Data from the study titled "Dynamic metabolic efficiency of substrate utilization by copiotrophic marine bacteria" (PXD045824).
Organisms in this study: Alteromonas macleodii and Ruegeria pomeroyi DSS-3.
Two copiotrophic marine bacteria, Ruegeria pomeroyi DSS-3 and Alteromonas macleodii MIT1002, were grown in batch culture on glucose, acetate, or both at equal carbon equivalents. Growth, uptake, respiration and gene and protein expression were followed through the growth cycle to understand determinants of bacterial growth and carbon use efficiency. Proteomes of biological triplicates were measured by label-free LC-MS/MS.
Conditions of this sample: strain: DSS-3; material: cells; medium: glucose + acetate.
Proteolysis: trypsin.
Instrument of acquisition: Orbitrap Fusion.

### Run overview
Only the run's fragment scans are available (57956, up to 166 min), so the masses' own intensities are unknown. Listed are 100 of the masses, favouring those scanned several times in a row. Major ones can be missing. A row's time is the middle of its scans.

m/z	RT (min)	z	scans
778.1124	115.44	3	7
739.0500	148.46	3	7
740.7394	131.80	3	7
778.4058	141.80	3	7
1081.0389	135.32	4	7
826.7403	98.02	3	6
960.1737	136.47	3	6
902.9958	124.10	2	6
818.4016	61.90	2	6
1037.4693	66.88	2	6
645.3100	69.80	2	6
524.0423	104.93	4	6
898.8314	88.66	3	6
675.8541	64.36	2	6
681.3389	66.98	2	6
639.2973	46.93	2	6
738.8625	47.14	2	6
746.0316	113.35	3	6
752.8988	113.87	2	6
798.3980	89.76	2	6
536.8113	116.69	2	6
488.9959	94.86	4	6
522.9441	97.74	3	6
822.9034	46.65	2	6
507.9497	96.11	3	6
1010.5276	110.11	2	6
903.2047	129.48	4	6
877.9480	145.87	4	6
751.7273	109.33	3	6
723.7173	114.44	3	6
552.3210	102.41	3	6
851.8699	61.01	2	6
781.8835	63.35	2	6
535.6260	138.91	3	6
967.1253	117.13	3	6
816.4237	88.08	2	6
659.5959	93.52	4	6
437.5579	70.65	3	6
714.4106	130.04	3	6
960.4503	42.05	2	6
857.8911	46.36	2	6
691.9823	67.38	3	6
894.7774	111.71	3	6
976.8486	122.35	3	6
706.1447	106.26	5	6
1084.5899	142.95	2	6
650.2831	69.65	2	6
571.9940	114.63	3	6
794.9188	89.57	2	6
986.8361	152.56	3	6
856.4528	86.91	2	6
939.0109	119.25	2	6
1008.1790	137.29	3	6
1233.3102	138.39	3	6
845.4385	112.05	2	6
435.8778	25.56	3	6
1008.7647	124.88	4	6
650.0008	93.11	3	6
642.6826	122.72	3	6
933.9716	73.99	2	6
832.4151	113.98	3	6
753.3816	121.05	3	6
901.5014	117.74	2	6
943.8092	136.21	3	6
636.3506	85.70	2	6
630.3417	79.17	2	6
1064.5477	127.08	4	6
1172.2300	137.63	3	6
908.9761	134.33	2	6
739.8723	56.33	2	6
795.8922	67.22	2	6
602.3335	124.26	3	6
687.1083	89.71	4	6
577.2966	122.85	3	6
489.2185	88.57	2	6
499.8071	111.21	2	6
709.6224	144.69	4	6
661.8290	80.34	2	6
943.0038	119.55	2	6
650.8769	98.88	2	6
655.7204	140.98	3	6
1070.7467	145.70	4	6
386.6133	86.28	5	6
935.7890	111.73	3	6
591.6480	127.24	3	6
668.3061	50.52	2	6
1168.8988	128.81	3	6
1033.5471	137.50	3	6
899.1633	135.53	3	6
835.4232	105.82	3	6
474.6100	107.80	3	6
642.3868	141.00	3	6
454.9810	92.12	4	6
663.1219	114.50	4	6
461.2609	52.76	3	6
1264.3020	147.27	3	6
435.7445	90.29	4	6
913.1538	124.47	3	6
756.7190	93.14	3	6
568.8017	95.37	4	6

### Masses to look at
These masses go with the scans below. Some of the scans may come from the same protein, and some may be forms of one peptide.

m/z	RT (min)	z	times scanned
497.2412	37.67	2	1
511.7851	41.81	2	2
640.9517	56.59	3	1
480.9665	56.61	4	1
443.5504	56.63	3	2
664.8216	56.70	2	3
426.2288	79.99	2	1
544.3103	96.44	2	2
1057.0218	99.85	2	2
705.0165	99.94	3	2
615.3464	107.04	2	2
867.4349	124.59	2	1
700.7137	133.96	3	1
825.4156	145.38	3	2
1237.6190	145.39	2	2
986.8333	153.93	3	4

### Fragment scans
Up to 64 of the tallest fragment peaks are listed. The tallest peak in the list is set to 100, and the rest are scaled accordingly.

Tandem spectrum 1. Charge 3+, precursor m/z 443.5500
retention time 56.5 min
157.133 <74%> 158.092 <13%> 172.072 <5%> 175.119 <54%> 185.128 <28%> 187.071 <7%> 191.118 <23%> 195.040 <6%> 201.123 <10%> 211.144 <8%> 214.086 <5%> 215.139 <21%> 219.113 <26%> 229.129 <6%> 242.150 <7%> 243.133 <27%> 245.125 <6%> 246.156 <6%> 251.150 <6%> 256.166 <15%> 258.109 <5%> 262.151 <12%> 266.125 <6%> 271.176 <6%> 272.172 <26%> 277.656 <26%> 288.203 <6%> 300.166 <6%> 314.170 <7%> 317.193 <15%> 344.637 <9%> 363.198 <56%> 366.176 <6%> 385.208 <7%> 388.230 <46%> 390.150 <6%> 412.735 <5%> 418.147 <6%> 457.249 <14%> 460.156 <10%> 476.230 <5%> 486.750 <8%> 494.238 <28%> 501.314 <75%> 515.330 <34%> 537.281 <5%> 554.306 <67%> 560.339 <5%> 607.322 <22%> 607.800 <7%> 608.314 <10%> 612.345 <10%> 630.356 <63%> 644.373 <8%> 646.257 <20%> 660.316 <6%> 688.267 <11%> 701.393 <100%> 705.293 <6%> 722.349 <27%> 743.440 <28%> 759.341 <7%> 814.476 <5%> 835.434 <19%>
Peak identities: y1-NH3 at 158.092, b2 at 172.072, y1 at 175.119, y2-NH3 at 245.125, y2 at 262.151, int GAH at 266.125, y3 at 363.198, int HLD at 366.176, y4-H2O at 476.230, y8++ at 486.750, y4 at 494.238, y5 at 607.322, y12++ at 607.800, b8-NH3 at 705.293, y6 at 722.349, y7 at 835.434
Match: NGGGAHLDLMTSR (high)

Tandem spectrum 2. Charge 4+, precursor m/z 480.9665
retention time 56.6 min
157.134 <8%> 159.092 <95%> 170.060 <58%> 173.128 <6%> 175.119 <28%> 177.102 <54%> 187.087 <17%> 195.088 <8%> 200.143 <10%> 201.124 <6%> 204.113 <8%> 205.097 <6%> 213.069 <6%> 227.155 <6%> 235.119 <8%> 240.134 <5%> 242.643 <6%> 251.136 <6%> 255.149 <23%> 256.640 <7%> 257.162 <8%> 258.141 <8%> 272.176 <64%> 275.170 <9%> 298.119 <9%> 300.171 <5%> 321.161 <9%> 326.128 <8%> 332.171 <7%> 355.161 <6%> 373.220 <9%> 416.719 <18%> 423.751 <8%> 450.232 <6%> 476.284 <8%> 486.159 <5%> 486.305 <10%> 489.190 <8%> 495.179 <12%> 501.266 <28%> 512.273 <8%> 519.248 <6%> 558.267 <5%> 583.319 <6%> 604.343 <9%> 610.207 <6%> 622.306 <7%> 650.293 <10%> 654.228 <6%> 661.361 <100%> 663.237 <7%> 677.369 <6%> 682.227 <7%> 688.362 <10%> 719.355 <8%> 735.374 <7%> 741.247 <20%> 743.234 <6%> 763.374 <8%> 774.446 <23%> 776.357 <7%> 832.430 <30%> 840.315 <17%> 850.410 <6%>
Peak identities: W immonium at 159.092, a2 at 177.102, b2-H2O at 187.087, b2 at 205.097, y4++ at 251.136, y2-H2O at 257.162, y2-NH3 at 258.141, y2 at 275.170, int HPP at 332.171, int PEQ at 355.161, y7++ at 416.719, y4 at 501.266, int PPHPE at 558.267, y6 at 735.374, y7 at 832.430
Match: GFWQC(cam)TDGHPPHPEQK (fairly high)

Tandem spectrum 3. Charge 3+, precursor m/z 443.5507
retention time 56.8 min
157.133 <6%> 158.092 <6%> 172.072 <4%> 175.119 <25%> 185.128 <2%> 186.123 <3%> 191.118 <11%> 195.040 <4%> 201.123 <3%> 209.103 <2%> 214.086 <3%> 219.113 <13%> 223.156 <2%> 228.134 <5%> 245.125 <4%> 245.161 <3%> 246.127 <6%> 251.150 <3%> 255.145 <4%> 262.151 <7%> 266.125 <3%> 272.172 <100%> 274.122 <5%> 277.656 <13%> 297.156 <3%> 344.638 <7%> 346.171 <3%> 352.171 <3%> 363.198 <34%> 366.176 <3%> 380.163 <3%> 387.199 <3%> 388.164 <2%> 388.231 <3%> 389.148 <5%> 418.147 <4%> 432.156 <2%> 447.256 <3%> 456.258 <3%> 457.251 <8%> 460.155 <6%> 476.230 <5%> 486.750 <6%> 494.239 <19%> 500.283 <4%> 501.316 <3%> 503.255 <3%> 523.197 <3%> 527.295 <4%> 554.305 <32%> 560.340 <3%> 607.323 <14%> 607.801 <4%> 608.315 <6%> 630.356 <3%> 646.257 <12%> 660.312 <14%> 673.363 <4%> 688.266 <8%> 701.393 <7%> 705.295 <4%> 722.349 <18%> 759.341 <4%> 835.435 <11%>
The same precursor as scan 1 and at about the same time. Shared peaks include scan 1's y2, y3, y4, y5, y6, y7, y8++ and y12++.
Peak identities: y1-NH3 at 158.092, b2 at 172.072, y1 at 175.119, y2-NH3 at 245.125, y2 at 262.151, int GAH at 266.125, y3-NH3 at 346.171, y3 at 363.198, int HLD at 366.176, y4-H2O at 476.230, y8++ at 486.750, y4 at 494.239, y5 at 607.323, y12++ at 607.801, b8-NH3 at 705.295, y6 at 722.349, y7 at 835.435
Match: NGGGAHLDLMTSR (high)
Likely co-fragmented peptide: GGLC(cam)IDPR [z=2] - b3 at 228.134, y2 at 272.172, y3 at 387.199, b4 at 388.164, y4 at 500.283, y5 at 660.312

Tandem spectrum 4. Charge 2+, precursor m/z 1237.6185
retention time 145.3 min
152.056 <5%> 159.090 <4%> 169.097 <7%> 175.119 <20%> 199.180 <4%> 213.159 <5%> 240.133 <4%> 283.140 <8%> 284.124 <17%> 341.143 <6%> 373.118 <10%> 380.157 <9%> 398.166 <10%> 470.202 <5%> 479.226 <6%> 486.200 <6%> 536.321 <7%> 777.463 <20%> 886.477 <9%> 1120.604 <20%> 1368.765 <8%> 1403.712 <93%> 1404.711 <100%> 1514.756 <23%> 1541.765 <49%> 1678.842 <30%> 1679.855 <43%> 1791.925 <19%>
Peak identities: W immonium at 159.090, int PA at 169.097, y1 at 175.119, int GGPA at 283.140, int PAD at 284.124, int GPAD at 341.143, int PADW at 470.202, b6-H2O at 479.226, y4 at 536.321, y6 at 777.463, y9 at 1120.604, y12 at 1403.712, y12 iso1 at 1404.711, y13-NH3 at 1514.756, y14 at 1678.842, y14 iso1 at 1679.855, y15 at 1791.925
Match: VGGPADWLFQPADIDDLQTFLR (fairly high)

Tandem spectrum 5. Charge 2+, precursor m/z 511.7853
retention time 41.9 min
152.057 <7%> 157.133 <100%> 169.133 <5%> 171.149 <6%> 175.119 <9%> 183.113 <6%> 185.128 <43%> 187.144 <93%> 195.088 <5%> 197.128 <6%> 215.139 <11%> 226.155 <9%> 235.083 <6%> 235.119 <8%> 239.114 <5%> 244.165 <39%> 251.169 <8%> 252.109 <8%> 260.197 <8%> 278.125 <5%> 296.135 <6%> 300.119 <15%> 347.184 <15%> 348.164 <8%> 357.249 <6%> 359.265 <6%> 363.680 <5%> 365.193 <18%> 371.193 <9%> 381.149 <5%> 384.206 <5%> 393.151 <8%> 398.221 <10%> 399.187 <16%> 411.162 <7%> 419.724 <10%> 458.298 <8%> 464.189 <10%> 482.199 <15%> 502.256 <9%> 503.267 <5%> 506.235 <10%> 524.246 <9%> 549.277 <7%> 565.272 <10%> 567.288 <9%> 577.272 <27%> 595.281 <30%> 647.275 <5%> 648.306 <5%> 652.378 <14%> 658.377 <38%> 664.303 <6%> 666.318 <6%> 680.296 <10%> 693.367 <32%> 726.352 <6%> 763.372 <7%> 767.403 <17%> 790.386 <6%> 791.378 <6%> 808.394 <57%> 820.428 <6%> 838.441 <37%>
Peak identities: a2 at 157.133, b2 at 185.128, y2-H2O at 226.155, y2 at 244.165, int GHT-H2O at 278.125, int GHT at 296.135, y3 at 357.249, b4 at 371.193, int ADGH at 381.149, y7++ at 384.206, int DGHT at 411.162, y8++ at 419.724, y4 at 458.298, precursor-NH3++ at 503.267, b6 at 565.272, b7-H2O at 648.306, y6 at 652.378, b7 at 666.318, y7 at 767.403, y8-H2O at 820.428, y8 at 838.441
Match: ALADGHTLPK (high)
Likely co-fragmented peptide: LNHPSDVLK [z=2] - y2 at 260.197, y3 at 359.265, b3 at 365.193, b5 at 549.277, y6 at 658.377, b6 at 664.303, b7 at 763.372

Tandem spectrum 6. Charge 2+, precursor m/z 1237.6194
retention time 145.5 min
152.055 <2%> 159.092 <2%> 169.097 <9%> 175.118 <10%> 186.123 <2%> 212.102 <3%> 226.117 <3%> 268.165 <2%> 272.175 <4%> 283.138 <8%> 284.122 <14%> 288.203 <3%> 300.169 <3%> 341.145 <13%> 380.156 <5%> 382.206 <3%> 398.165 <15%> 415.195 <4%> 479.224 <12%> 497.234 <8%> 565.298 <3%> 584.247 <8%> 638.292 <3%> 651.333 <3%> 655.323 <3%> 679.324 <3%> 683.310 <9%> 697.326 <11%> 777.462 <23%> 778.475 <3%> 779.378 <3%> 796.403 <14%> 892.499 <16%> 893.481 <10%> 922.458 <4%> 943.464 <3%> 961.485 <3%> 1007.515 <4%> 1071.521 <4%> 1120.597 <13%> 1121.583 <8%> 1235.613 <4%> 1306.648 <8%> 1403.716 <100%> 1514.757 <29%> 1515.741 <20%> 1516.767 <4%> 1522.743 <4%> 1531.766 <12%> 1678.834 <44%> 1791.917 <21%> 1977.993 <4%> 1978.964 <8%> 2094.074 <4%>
The same precursor as scan 4 and at about the same time. Shared peaks include that scan's y1, y6, y9, y12, y14 and y15.
Peak identities: W immonium at 159.092, int PA at 169.097, y1 at 175.118, a3 at 186.123, int GGP at 212.102, int QP at 226.117, int WL-CO at 272.175, int GGPA at 283.138, int PAD at 284.122, y2 at 288.203, int WL at 300.169, int GPAD at 341.145, b5 at 382.206, int DWL at 415.195, b6-H2O at 479.224, b6 at 497.234, b7 at 683.310, y6 at 777.462, b8 at 796.403, y7 at 892.499, b9 at 943.464, y8 at 1007.515, b10 at 1071.521, y9 at 1120.597, y10 at 1235.613, y11 at 1306.648, y12 at 1403.716, y13-NH3 at 1514.757, y13 at 1531.766, y14 at 1678.834, y15 at 1791.917, y16 at 1977.993
Match: VGGPADWLFQPADIDDLQTFLR (high)

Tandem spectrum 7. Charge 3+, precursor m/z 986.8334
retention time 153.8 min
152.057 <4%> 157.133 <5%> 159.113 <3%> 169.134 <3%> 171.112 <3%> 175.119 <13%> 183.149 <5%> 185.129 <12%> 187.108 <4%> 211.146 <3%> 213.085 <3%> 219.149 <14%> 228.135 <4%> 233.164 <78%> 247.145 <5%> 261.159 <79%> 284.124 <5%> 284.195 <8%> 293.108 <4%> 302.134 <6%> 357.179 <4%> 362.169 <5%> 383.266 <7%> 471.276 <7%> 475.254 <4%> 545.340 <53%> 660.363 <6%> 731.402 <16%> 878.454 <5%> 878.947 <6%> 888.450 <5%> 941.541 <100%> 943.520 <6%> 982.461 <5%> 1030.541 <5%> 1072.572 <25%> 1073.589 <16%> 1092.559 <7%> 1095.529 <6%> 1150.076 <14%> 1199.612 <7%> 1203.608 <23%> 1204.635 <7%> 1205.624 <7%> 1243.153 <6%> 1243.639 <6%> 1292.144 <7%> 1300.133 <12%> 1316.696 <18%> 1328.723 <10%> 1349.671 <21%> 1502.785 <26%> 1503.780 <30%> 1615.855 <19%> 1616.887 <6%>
Peak identities: int LA-CO at 157.133, int SV-CO at 159.113, int IG at 171.112, y1 at 175.119, int PL-CO at 183.149, int LA at 185.129, int SV at 187.108, int PL at 211.146, int FV-CO at 219.149, a2 at 233.164, int FV at 247.145, b2 at 261.159, int VDS-H2O at 284.124, int VDS at 302.134, int LADG at 357.179, int FVD at 362.169, y9++ at 471.276, b4 at 475.254, y5 at 545.340, y6 at 660.363, y7 at 731.402, b16++ at 878.454, y9 at 941.541, y10 at 1072.572, b21++ at 1150.076, y11 at 1203.608, y24++ at 1300.133, y12 at 1316.696, y25++ at 1349.671, y14 at 1502.785, y14 iso1 at 1503.780, y15 at 1615.855
Match: IFVDSVDTTLDHIGELMMPLADGVITR (high)

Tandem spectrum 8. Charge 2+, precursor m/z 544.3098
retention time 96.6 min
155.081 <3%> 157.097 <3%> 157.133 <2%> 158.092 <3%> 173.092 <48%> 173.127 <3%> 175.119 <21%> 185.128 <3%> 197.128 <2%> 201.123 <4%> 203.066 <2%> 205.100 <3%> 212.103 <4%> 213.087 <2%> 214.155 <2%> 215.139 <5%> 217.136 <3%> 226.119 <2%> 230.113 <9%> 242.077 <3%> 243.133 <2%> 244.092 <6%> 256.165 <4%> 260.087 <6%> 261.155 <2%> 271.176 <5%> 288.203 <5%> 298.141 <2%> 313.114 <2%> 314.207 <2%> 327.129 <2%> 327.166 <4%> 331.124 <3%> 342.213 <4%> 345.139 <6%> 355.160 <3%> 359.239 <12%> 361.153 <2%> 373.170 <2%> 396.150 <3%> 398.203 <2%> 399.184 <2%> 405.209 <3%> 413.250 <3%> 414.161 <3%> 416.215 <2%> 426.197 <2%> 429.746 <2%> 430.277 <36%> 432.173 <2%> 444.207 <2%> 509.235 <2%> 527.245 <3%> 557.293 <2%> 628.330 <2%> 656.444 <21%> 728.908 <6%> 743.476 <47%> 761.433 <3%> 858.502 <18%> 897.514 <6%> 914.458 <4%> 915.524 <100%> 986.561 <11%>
Peak identities: b2-H2O at 155.081, int LA-CO at 157.133, y1-NH3 at 158.092, b2 at 173.092, int SL-CO at 173.127, y1 at 175.119, int LA at 185.128, int SL at 201.123, int DS at 203.066, b3-H2O at 212.103, b3 at 230.113, int GDS-H2O at 242.077, int AGD at 244.092, int LAA at 256.165, int GDS at 260.087, y2-NH3 at 271.176, y2 at 288.203, int SLL at 314.207, b4-H2O at 327.129, int AGDS at 331.124, y3-NH3 at 342.213, b4 at 345.139, y3 at 359.239, int GDSL at 373.170, y4-NH3 at 413.250, b5-H2O at 414.161, y4 at 430.277, b5 at 432.173, b6-H2O at 527.245, y6 at 656.444, y7 at 743.476, y8 at 858.502, y9-H2O at 897.514, y9 at 915.524, y10 at 986.561
Match: TAGDSLLAALR (high)

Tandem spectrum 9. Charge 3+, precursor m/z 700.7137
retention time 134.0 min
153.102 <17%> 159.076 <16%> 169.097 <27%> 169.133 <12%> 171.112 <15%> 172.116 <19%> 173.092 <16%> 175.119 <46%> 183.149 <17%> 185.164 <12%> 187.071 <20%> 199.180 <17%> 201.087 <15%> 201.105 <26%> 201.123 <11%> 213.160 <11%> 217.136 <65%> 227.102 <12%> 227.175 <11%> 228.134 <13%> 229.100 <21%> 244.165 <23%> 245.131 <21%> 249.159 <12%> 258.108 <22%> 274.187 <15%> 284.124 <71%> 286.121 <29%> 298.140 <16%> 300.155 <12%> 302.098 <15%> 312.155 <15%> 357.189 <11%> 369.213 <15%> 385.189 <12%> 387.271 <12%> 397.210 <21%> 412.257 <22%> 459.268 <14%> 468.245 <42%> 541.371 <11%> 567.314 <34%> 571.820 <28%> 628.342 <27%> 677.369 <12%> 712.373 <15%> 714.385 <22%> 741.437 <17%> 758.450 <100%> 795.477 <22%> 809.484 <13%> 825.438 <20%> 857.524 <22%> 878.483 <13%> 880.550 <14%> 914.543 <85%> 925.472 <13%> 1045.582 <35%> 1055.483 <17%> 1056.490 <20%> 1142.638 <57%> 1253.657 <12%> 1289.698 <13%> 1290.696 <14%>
Peak identities: y1 at 175.119, a2 at 217.136, b2 at 245.131, y2 at 274.187, int PMG at 286.121, int PAE at 298.140, int AEV at 300.155, int PMGV at 385.189, y3 at 387.271, int PAEV at 397.210, int PAEVA at 468.245, int PAEVAV at 567.314, y11++ at 571.820, b7 at 712.373, y7 at 758.450, y8 at 857.524, y9 at 914.543, y10 at 1045.582, y11 at 1142.638, y12 at 1289.698, y12 iso1 at 1290.696
Match: MLPAEVAVFPMGVGSNLIVR (fairly high)

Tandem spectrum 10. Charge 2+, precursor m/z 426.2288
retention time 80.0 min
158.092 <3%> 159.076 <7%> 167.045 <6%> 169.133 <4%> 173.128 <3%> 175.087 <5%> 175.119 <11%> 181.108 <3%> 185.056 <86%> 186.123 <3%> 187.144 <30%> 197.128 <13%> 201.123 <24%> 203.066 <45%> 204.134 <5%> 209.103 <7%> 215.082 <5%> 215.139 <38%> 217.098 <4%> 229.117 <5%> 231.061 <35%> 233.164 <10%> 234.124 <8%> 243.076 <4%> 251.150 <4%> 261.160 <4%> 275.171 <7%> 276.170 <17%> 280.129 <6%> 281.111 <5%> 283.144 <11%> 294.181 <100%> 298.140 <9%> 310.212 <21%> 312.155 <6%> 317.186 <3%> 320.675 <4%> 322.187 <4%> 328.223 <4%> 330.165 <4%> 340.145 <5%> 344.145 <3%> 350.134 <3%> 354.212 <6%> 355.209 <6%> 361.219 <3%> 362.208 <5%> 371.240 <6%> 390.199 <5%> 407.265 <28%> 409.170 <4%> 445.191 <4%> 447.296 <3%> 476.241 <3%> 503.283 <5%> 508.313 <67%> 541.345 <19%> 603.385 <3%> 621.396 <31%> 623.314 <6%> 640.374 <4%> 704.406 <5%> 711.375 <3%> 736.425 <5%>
Peak identities: a2 at 203.066, b2 at 231.061, y2-H2O at 276.170, y2 at 294.181, int ITL-H2O at 310.212, int DIT-H2O at 312.155, int ITL at 328.223, int DIT at 330.165, b3 at 344.145, int TLF at 362.208, y3 at 407.265, b4 at 445.191, y4 at 508.313, y5-H2O at 603.385, y5 at 621.396, y6 at 736.425
Match: DDITLFK (high)
Likely co-fragmented peptide: NFGIMAHIDAGK [z=3] - y2 at 204.134, y3 at 275.171, y4 at 390.199, y5 at 503.283, y7 at 711.375

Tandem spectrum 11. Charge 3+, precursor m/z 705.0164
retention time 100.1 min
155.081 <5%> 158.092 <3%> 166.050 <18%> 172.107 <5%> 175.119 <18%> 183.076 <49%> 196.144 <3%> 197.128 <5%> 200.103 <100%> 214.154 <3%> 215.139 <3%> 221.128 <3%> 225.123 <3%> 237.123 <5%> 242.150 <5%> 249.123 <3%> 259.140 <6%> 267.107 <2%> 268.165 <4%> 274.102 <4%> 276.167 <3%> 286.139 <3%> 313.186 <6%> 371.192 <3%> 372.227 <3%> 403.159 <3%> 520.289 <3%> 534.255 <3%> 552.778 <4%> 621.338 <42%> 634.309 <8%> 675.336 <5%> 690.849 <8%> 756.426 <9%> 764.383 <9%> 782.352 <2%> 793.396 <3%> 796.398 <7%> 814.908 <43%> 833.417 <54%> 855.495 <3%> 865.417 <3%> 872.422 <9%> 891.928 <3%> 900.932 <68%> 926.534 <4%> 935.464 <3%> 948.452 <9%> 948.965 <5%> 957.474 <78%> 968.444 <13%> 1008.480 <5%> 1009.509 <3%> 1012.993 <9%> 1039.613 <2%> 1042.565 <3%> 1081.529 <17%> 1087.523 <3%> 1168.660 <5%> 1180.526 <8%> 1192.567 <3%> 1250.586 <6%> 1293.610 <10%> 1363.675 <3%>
Peak identities: y1-NH3 at 158.092, a2 at 172.107, y1 at 175.119, b2-NH3 at 183.076, int LT-H2O at 197.128, b2 at 200.103, int LT at 215.139, int TF-CO at 221.128, int TF at 249.123, y2-NH3 at 259.140, int GDT at 274.102, y2 at 276.167, int IGD at 286.139, b3 at 313.186, y3-NH3 at 372.227, y4 at 520.289, y9++ at 552.778, y5 at 621.338, y10++ at 634.309, y11++ at 690.849, y12++ at 764.383, y13++ at 814.908, y7 at 833.417, y14++ at 872.422, y15-H2O++ at 891.928, y15++ at 900.932, y8 at 948.452, y16-NH3++ at 948.965, y16++ at 957.474, y17-NH3++ at 1012.993, y9-NH3 at 1087.523, y10-NH3 at 1250.586, y11-NH3 at 1363.675
Match: AQIGDTFLYRDPDTMLTR (high)
Likely co-fragmented peptide: IQELAVPLEEIR [z=2] - b2 at 242.150, b3 at 371.192, y6 at 756.426, y7 at 855.495, y8 at 926.534, y9 at 1039.613, y10 at 1168.660

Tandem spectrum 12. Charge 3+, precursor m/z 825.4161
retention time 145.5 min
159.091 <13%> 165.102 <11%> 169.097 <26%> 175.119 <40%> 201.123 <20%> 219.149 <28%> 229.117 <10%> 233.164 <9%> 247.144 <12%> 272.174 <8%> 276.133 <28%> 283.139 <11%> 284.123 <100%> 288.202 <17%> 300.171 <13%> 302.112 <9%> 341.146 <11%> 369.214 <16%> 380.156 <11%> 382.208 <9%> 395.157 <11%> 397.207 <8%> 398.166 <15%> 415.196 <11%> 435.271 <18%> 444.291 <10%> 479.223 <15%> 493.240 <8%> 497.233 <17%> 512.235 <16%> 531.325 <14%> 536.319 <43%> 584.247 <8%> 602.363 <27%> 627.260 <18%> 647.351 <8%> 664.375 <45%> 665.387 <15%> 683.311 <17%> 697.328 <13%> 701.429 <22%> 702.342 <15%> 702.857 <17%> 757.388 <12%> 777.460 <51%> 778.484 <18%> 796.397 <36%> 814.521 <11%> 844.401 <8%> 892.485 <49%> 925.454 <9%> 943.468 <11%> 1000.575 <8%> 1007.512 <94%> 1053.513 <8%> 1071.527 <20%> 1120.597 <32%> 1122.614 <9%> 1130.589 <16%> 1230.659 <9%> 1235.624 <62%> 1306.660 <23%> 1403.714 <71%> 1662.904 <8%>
The same neutral mass as scan 6, in a different charge state and at about the same time. Recurring here: scan 6's y2, y6, y7, y8, y9, y10, y11 and y12.
Peak identities: W immonium at 159.091, int PA at 169.097, y1 at 175.119, int DI-CO at 201.123, int DI at 229.117, int WL-CO at 272.174, int FQ at 276.133, int GGPA at 283.139, int PAD at 284.123, y2 at 288.202, int WL at 300.171, int DW at 302.112, int GPAD at 341.146, b5 at 382.208, int PADI at 397.207, int DWL at 415.196, y3 at 435.271, b6-H2O at 479.223, b6 at 497.233, int PADID at 512.235, y4 at 536.319, int PADIDD at 627.260, y5-NH3 at 647.351, y5 at 664.375, b7 at 683.311, y13-H2O++ at 757.388, y6 at 777.460, b8 at 796.397, y7 at 892.485, b9-H2O at 925.454, b9 at 943.468, y8 at 1007.512, b10-H2O at 1053.513, b10 at 1071.527, y9 at 1120.597, y10 at 1235.624, y11 at 1306.660, y12 at 1403.714
Match: VGGPADWLFQPADIDDLQTFLR (high)

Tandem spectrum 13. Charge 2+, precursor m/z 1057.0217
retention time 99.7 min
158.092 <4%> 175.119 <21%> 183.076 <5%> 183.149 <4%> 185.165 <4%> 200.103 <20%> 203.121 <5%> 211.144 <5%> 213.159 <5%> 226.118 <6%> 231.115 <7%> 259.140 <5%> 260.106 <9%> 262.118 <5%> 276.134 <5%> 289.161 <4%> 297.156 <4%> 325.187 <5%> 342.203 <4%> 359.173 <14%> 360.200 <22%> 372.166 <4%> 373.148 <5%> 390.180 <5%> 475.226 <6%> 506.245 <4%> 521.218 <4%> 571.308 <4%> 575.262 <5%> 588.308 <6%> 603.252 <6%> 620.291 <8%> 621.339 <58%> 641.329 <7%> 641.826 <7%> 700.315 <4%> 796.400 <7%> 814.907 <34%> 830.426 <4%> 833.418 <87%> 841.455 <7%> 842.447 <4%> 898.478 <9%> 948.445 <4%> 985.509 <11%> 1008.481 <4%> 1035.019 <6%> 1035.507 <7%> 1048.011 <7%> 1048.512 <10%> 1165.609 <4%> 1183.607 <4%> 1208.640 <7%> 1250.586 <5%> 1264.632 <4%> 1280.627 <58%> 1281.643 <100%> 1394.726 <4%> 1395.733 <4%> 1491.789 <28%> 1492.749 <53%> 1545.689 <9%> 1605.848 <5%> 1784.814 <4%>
The same neutral mass as scan 11, at another charge and at about the same time. Recurring here: that scan's b2, y1, y5, y7, y8 and y13++.
Peak identities: y1-NH3 at 158.092, y1 at 175.119, b2-NH3 at 183.076, b2 at 200.103, y2-NH3 at 259.140, y5 at 621.339, y13++ at 814.907, y7 at 833.418, y8 at 948.445, precursor-H2O++ at 1048.011, precursor-NH3++ at 1048.512, b10 at 1165.609, y10-NH3 at 1250.586, b11 at 1280.627
Match: AQIGDTFLYRDPDTMLTR (fairly high)

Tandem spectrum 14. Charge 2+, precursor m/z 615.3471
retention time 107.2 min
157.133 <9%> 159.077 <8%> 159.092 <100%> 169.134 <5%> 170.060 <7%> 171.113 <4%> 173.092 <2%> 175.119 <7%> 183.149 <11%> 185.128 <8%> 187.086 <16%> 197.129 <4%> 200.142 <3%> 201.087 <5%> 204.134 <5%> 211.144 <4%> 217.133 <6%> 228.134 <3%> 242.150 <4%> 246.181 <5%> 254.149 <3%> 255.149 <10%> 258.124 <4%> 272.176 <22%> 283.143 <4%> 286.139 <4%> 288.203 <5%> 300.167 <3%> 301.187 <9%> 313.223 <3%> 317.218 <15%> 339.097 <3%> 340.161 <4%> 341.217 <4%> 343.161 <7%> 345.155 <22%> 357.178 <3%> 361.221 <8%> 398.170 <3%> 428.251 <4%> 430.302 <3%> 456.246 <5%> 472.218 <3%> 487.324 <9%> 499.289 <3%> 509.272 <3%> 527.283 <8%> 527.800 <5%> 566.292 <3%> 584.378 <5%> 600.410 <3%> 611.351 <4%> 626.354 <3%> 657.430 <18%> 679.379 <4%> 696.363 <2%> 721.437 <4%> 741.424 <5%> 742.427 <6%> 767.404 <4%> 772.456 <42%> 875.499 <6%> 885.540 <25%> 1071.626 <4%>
Peak identities: int IA-CO at 157.133, b2 at 159.077, W immonium at 159.092, int GL at 171.113, int IA at 185.128, int GLG at 228.134, int GIA at 242.150, y2 at 246.181, int AW at 258.124, int IDG at 286.139, y3 at 317.218, int GLGI at 341.217, int DGLG at 343.161, b3 at 345.155, y4 at 430.302, int WIDG at 472.218, y5 at 487.324, y10-NH3++ at 527.800, y6 at 600.410, y7 at 657.430, y8 at 772.456, y9 at 885.540, y10 at 1071.626
Match: SAWIDGLGIAVK (high)
Likely co-fragmented peptide: KGTLALHFVPVLGGSAFK [z=3] - y5 at 509.272, y6 at 566.292, b6 at 584.378, y7 at 679.379, b7 at 721.437, y9 at 875.499

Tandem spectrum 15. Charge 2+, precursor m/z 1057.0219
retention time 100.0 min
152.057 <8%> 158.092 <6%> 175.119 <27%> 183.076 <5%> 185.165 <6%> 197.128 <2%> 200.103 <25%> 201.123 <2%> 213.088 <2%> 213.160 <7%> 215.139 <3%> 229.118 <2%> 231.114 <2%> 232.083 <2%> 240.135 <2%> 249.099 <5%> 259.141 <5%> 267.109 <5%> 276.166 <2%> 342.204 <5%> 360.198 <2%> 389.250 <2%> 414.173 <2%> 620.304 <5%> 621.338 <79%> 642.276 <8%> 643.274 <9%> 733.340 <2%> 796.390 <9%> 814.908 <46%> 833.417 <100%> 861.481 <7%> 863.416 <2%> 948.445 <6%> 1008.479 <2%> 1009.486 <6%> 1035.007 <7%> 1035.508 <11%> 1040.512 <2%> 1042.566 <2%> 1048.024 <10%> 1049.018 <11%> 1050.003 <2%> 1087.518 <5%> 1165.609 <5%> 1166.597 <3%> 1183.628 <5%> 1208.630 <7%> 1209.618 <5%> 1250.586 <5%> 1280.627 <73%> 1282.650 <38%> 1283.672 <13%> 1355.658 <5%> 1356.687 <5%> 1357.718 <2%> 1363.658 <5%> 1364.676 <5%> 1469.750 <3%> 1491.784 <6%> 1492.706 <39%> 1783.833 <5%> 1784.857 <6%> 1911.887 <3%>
Same precursor as scan 13 and at about the same time. Shared peaks include that scan's b2, b10, b11, y1, y5, y7, y8 and y13++.
Peak identities: y1-NH3 at 158.092, y1 at 175.119, b2-NH3 at 183.076, int LT-H2O at 197.128, b2 at 200.103, int DP at 213.088, int LT at 215.139, y2-NH3 at 259.141, y2 at 276.166, y3 at 389.250, y5 at 621.338, y13++ at 814.908, y7 at 833.417, y14-H2O++ at 863.416, y8 at 948.445, precursor-H2O++ at 1048.024, y9-NH3 at 1087.518, b10 at 1165.609, y10-NH3 at 1250.586, b11 at 1280.627, y11-NH3 at 1363.658, b13 at 1492.706, y15-NH3 at 1783.833
Match: AQIGDTFLYRDPDTMLTR (high)

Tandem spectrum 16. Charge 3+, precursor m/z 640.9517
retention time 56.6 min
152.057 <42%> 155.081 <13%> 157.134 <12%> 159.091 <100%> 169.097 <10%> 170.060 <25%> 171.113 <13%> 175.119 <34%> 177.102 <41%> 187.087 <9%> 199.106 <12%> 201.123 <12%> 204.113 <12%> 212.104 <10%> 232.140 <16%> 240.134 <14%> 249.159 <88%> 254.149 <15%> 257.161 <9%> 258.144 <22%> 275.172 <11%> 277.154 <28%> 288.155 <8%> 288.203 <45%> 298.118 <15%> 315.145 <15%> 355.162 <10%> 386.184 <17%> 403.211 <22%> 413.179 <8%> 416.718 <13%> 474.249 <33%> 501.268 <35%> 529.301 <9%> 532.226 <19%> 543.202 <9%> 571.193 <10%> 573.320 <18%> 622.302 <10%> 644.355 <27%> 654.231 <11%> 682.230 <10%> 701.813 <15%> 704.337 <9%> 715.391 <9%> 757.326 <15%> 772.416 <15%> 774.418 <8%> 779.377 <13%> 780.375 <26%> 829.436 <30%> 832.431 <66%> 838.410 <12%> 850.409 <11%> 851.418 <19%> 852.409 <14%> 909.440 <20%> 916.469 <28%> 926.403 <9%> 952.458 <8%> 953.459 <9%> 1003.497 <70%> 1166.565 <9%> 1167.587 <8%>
The same neutral mass as scan 2, in a different charge state and at about the same time. Shared peaks include scan 2's y2, y4, y7 and y7++.
Peak identities: W immonium at 159.091, a2 at 177.102, b2-H2O at 187.087, y2-H2O at 257.161, y2-NH3 at 258.144, y2 at 275.172, int PEQ at 355.162, y7++ at 416.718, y4 at 501.268, y12++ at 701.813, y13-NH3++ at 757.326, y7 at 832.431, y8-NH3 at 952.458, y8-NH3 iso1 at 953.459
Match: GFWQC(cam)TDGHPPHPEQK (fairly high)
Likely co-fragmented peptide: LYSSGGAAVAPMR [z=2] - y1 at 175.119, b2 at 277.154, y3 at 403.211, y4 at 474.249, y5 at 573.320, y6 at 644.355, y7 at 715.391, y8 at 772.416, y9 at 829.436, y10 at 916.469, y11 at 1003.497, y12 at 1166.565

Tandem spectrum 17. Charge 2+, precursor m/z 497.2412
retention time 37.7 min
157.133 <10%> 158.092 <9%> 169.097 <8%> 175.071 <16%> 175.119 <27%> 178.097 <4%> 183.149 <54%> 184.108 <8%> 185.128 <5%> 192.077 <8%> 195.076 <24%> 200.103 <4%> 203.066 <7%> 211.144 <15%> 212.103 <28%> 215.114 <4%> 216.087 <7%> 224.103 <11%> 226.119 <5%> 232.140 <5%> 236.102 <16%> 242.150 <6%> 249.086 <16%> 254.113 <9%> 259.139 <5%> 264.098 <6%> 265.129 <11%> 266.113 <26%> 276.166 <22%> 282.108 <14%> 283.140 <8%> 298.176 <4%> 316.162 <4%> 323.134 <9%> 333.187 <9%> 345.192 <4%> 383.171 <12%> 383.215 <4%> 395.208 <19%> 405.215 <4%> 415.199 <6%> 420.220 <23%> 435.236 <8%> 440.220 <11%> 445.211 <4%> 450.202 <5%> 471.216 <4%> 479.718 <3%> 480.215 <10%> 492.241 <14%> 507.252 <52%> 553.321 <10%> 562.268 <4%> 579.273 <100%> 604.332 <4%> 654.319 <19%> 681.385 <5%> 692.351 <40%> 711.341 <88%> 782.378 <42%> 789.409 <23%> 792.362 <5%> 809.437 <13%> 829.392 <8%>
Peak identities: y1-NH3 at 158.092, int PA at 169.097, int SS at 175.071, y1 at 175.119, a2 at 184.108, b2-NH3 at 195.076, b2 at 212.103, y2-NH3 at 215.114, int PAG at 226.119, y2 at 232.140, b3-H2O at 265.129, b3-NH3 at 266.113, b3 at 283.140, y3-NH3 at 316.162, b4-NH3 at 323.134, y3 at 333.187, y4 at 420.220, y9++ at 440.220, y5 at 507.252, y6 at 654.319, y7 at 711.341, y8 at 782.378
Match: NPAGFSSTGR (high)

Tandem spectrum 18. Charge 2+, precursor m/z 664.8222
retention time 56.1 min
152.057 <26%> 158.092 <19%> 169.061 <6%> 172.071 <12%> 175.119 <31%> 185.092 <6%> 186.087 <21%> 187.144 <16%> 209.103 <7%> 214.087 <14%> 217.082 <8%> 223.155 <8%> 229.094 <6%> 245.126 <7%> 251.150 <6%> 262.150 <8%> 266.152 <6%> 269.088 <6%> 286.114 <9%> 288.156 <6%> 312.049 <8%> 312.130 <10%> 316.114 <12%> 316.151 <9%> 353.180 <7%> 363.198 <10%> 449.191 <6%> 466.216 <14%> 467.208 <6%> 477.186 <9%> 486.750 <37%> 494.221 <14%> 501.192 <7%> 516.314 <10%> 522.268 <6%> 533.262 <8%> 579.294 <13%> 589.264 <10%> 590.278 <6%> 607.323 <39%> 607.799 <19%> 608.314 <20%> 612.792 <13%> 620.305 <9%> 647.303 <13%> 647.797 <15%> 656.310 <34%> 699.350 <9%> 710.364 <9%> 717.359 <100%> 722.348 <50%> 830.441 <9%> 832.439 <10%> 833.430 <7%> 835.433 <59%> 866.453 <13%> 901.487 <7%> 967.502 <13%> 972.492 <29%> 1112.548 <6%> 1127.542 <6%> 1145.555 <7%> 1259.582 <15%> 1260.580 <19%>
Same neutral mass as scan 3, in a different charge state. Shared peaks include that scan's y1, y2, y3, y5, y6, y7, y8++ and y12++.
Peak identities: y1-NH3 at 158.092, b2 at 172.071, y1 at 175.119, int AH at 209.103, int HL-CO at 223.155, b3 at 229.094, y2-NH3 at 245.126, int HL at 251.150, y2 at 262.150, b4-NH3 at 269.088, b4 at 286.114, y3 at 363.198, b6-NH3 at 477.186, y8++ at 486.750, y9++ at 522.268, y11++ at 579.294, y5 at 607.323, y12++ at 607.799, precursor-NH3++ at 656.310, y6 at 722.348, y7 at 835.433, y8 at 972.492
Match: NGGGAHLDLMTSR (high)
Likely co-fragmented peptide: NADEALPPASMSK [z=2] - b2 at 186.087, b5 at 501.192, y6 at 620.305, y7 at 717.359, y8 at 830.441, y11 at 1145.555

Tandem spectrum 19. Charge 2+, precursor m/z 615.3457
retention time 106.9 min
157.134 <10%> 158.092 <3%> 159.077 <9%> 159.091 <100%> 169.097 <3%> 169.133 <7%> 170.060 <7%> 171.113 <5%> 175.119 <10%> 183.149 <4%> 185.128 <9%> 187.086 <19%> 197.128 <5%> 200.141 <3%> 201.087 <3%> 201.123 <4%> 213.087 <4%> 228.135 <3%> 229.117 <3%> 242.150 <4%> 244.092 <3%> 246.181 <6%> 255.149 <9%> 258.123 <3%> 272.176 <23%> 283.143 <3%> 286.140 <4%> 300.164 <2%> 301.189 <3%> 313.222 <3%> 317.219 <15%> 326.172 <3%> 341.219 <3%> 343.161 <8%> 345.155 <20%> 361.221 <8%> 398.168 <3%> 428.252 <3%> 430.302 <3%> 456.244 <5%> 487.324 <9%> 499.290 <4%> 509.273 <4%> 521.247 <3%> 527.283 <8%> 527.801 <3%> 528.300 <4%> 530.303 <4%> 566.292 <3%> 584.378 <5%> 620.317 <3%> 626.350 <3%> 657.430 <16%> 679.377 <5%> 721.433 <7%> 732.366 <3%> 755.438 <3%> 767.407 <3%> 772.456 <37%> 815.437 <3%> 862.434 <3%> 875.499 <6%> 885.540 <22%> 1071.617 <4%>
The same precursor as scan 14 and at about the same time. Shared peaks include scan 14's y2, y3, y4, y5, y7, y8, y9 and y10.
Peak identities: int IA-CO at 157.134, b2 at 159.077, W immonium at 159.091, int GL at 171.113, int IA at 185.128, int ID-CO at 201.123, int GLG at 228.135, int ID at 229.117, int GIA at 242.150, y2 at 246.181, int AW at 258.123, int IDG at 286.140, y3 at 317.219, int GLGI at 341.219, int DGLG at 343.161, b3 at 345.155, y4 at 430.302, y5 at 487.324, y10-NH3++ at 527.801, y7 at 657.430, y8 at 772.456, y9 at 885.540, y10 at 1071.617
Match: SAWIDGLGIAVK (high)
Likely co-fragmented peptide: KGTLALHFVPVLGGSAFK [z=3] - y5 at 509.273, y6 at 566.292, b6 at 584.378, y7 at 679.377, b7 at 721.433, y9 at 875.499

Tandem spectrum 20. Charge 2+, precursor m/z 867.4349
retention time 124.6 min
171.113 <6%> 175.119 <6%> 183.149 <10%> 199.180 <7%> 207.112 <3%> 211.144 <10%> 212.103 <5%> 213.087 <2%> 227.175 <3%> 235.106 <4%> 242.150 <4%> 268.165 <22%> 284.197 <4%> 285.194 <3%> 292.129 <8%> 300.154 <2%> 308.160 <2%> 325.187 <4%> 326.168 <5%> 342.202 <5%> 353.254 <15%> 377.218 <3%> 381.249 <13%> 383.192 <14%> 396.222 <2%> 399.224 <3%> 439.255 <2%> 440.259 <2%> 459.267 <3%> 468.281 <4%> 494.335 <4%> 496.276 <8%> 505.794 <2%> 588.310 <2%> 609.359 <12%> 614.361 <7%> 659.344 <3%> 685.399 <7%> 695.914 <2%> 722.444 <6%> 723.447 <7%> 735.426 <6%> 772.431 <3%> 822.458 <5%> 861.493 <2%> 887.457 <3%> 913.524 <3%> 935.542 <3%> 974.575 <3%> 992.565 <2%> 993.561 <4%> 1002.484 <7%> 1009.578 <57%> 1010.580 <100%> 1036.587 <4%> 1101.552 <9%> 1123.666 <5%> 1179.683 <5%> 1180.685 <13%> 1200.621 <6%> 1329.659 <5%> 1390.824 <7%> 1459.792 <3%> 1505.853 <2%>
Peak identities: y1 at 175.119, a2 at 207.112, b2 at 235.106, b3 at 292.129, y4 at 459.267, y5 at 588.310, y6 at 659.344, y7 at 772.431, y8 at 887.457, y9 at 1002.484, y10 at 1101.552, y11 at 1200.621, y12 at 1329.659
Match: YAGLEVVDDLAEAVNR (fairly high)
Likely co-fragmented peptide: LIDPLGIPNIAPLSAAR [z=2] - b2 at 227.175, b3 at 342.202, b4 at 439.255, b6 at 609.359, y6 at 614.361, y7 at 685.399, b7 at 722.444, y10 at 1009.578, y12 at 1179.683

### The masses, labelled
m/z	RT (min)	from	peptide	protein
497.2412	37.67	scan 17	NPAGFSSTGR	murB
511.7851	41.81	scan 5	ALADGHTLPK	Ornithine cyclodeaminase/mu-crystallin family protein (Q5LLV0)
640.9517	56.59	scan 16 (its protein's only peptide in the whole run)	GFWQC(cam)TDGHPPHPEQK	Rhomboid family protein (Q5LP41) (rests on one peptide)
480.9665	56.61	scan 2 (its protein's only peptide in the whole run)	GFWQC(cam)TDGHPPHPEQK	Rhomboid family protein (Q5LP41) (rests on one peptide)
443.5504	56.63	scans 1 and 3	NGGGAHLDLMTSR	Ornithine cyclodeaminase/mu-crystallin family protein (Q5LLV0)
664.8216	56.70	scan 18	NGGGAHLDLMTSR	Ornithine cyclodeaminase/mu-crystallin family protein (Q5LLV0)
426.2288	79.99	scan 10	DDITLFK	Ornithine cyclodeaminase/mu-crystallin family protein (Q5LLV0)
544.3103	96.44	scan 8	TAGDSLLAALR	Ornithine cyclodeaminase/mu-crystallin family protein (Q5LLV0)
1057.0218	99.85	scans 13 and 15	AQIGDTFLYRDPDTMLTR	Ornithine cyclodeaminase/mu-crystallin family protein (Q5LLV0)
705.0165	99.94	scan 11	AQIGDTFLYRDPDTMLTR	Ornithine cyclodeaminase/mu-crystallin family protein (Q5LLV0)
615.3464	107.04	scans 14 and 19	SAWIDGLGIAVK	Ornithine cyclodeaminase/mu-crystallin family protein (Q5LLV0)
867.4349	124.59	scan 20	YAGLEVVDDLAEAVNR	Ornithine cyclodeaminase/mu-crystallin family protein (Q5LLV0)
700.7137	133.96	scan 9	MLPAEVAVFPMGVGSNLIVR	-
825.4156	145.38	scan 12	VGGPADWLFQPADIDDLQTFLR	murB
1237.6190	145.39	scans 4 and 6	VGGPADWLFQPADIDDLQTFLR	murB
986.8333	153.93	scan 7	IFVDSVDTTLDHIGELMMPLADGVITR	Ornithine cyclodeaminase/mu-crystallin family protein (Q5LLV0)

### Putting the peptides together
- Scans 1, 3, 5, 7, 8, 10, 11, 13, 14, 15, 18, 19 and 20: 8 peptides of Ornithine cyclodeaminase/mu-crystallin family protein (SPO3821, Q5LLV0). These scans cover residues 23-62, 106-116, 167-182, 231-257 and 275-294 of its 302 residues.
- Scans 4, 6, 12 and 17: 2 peptides of UDP-N-acetylenolpyruvoylglucosamine reductase (murB, Q5LU58). These scans cover residues 25-46 and 220-229 of its 308 residues.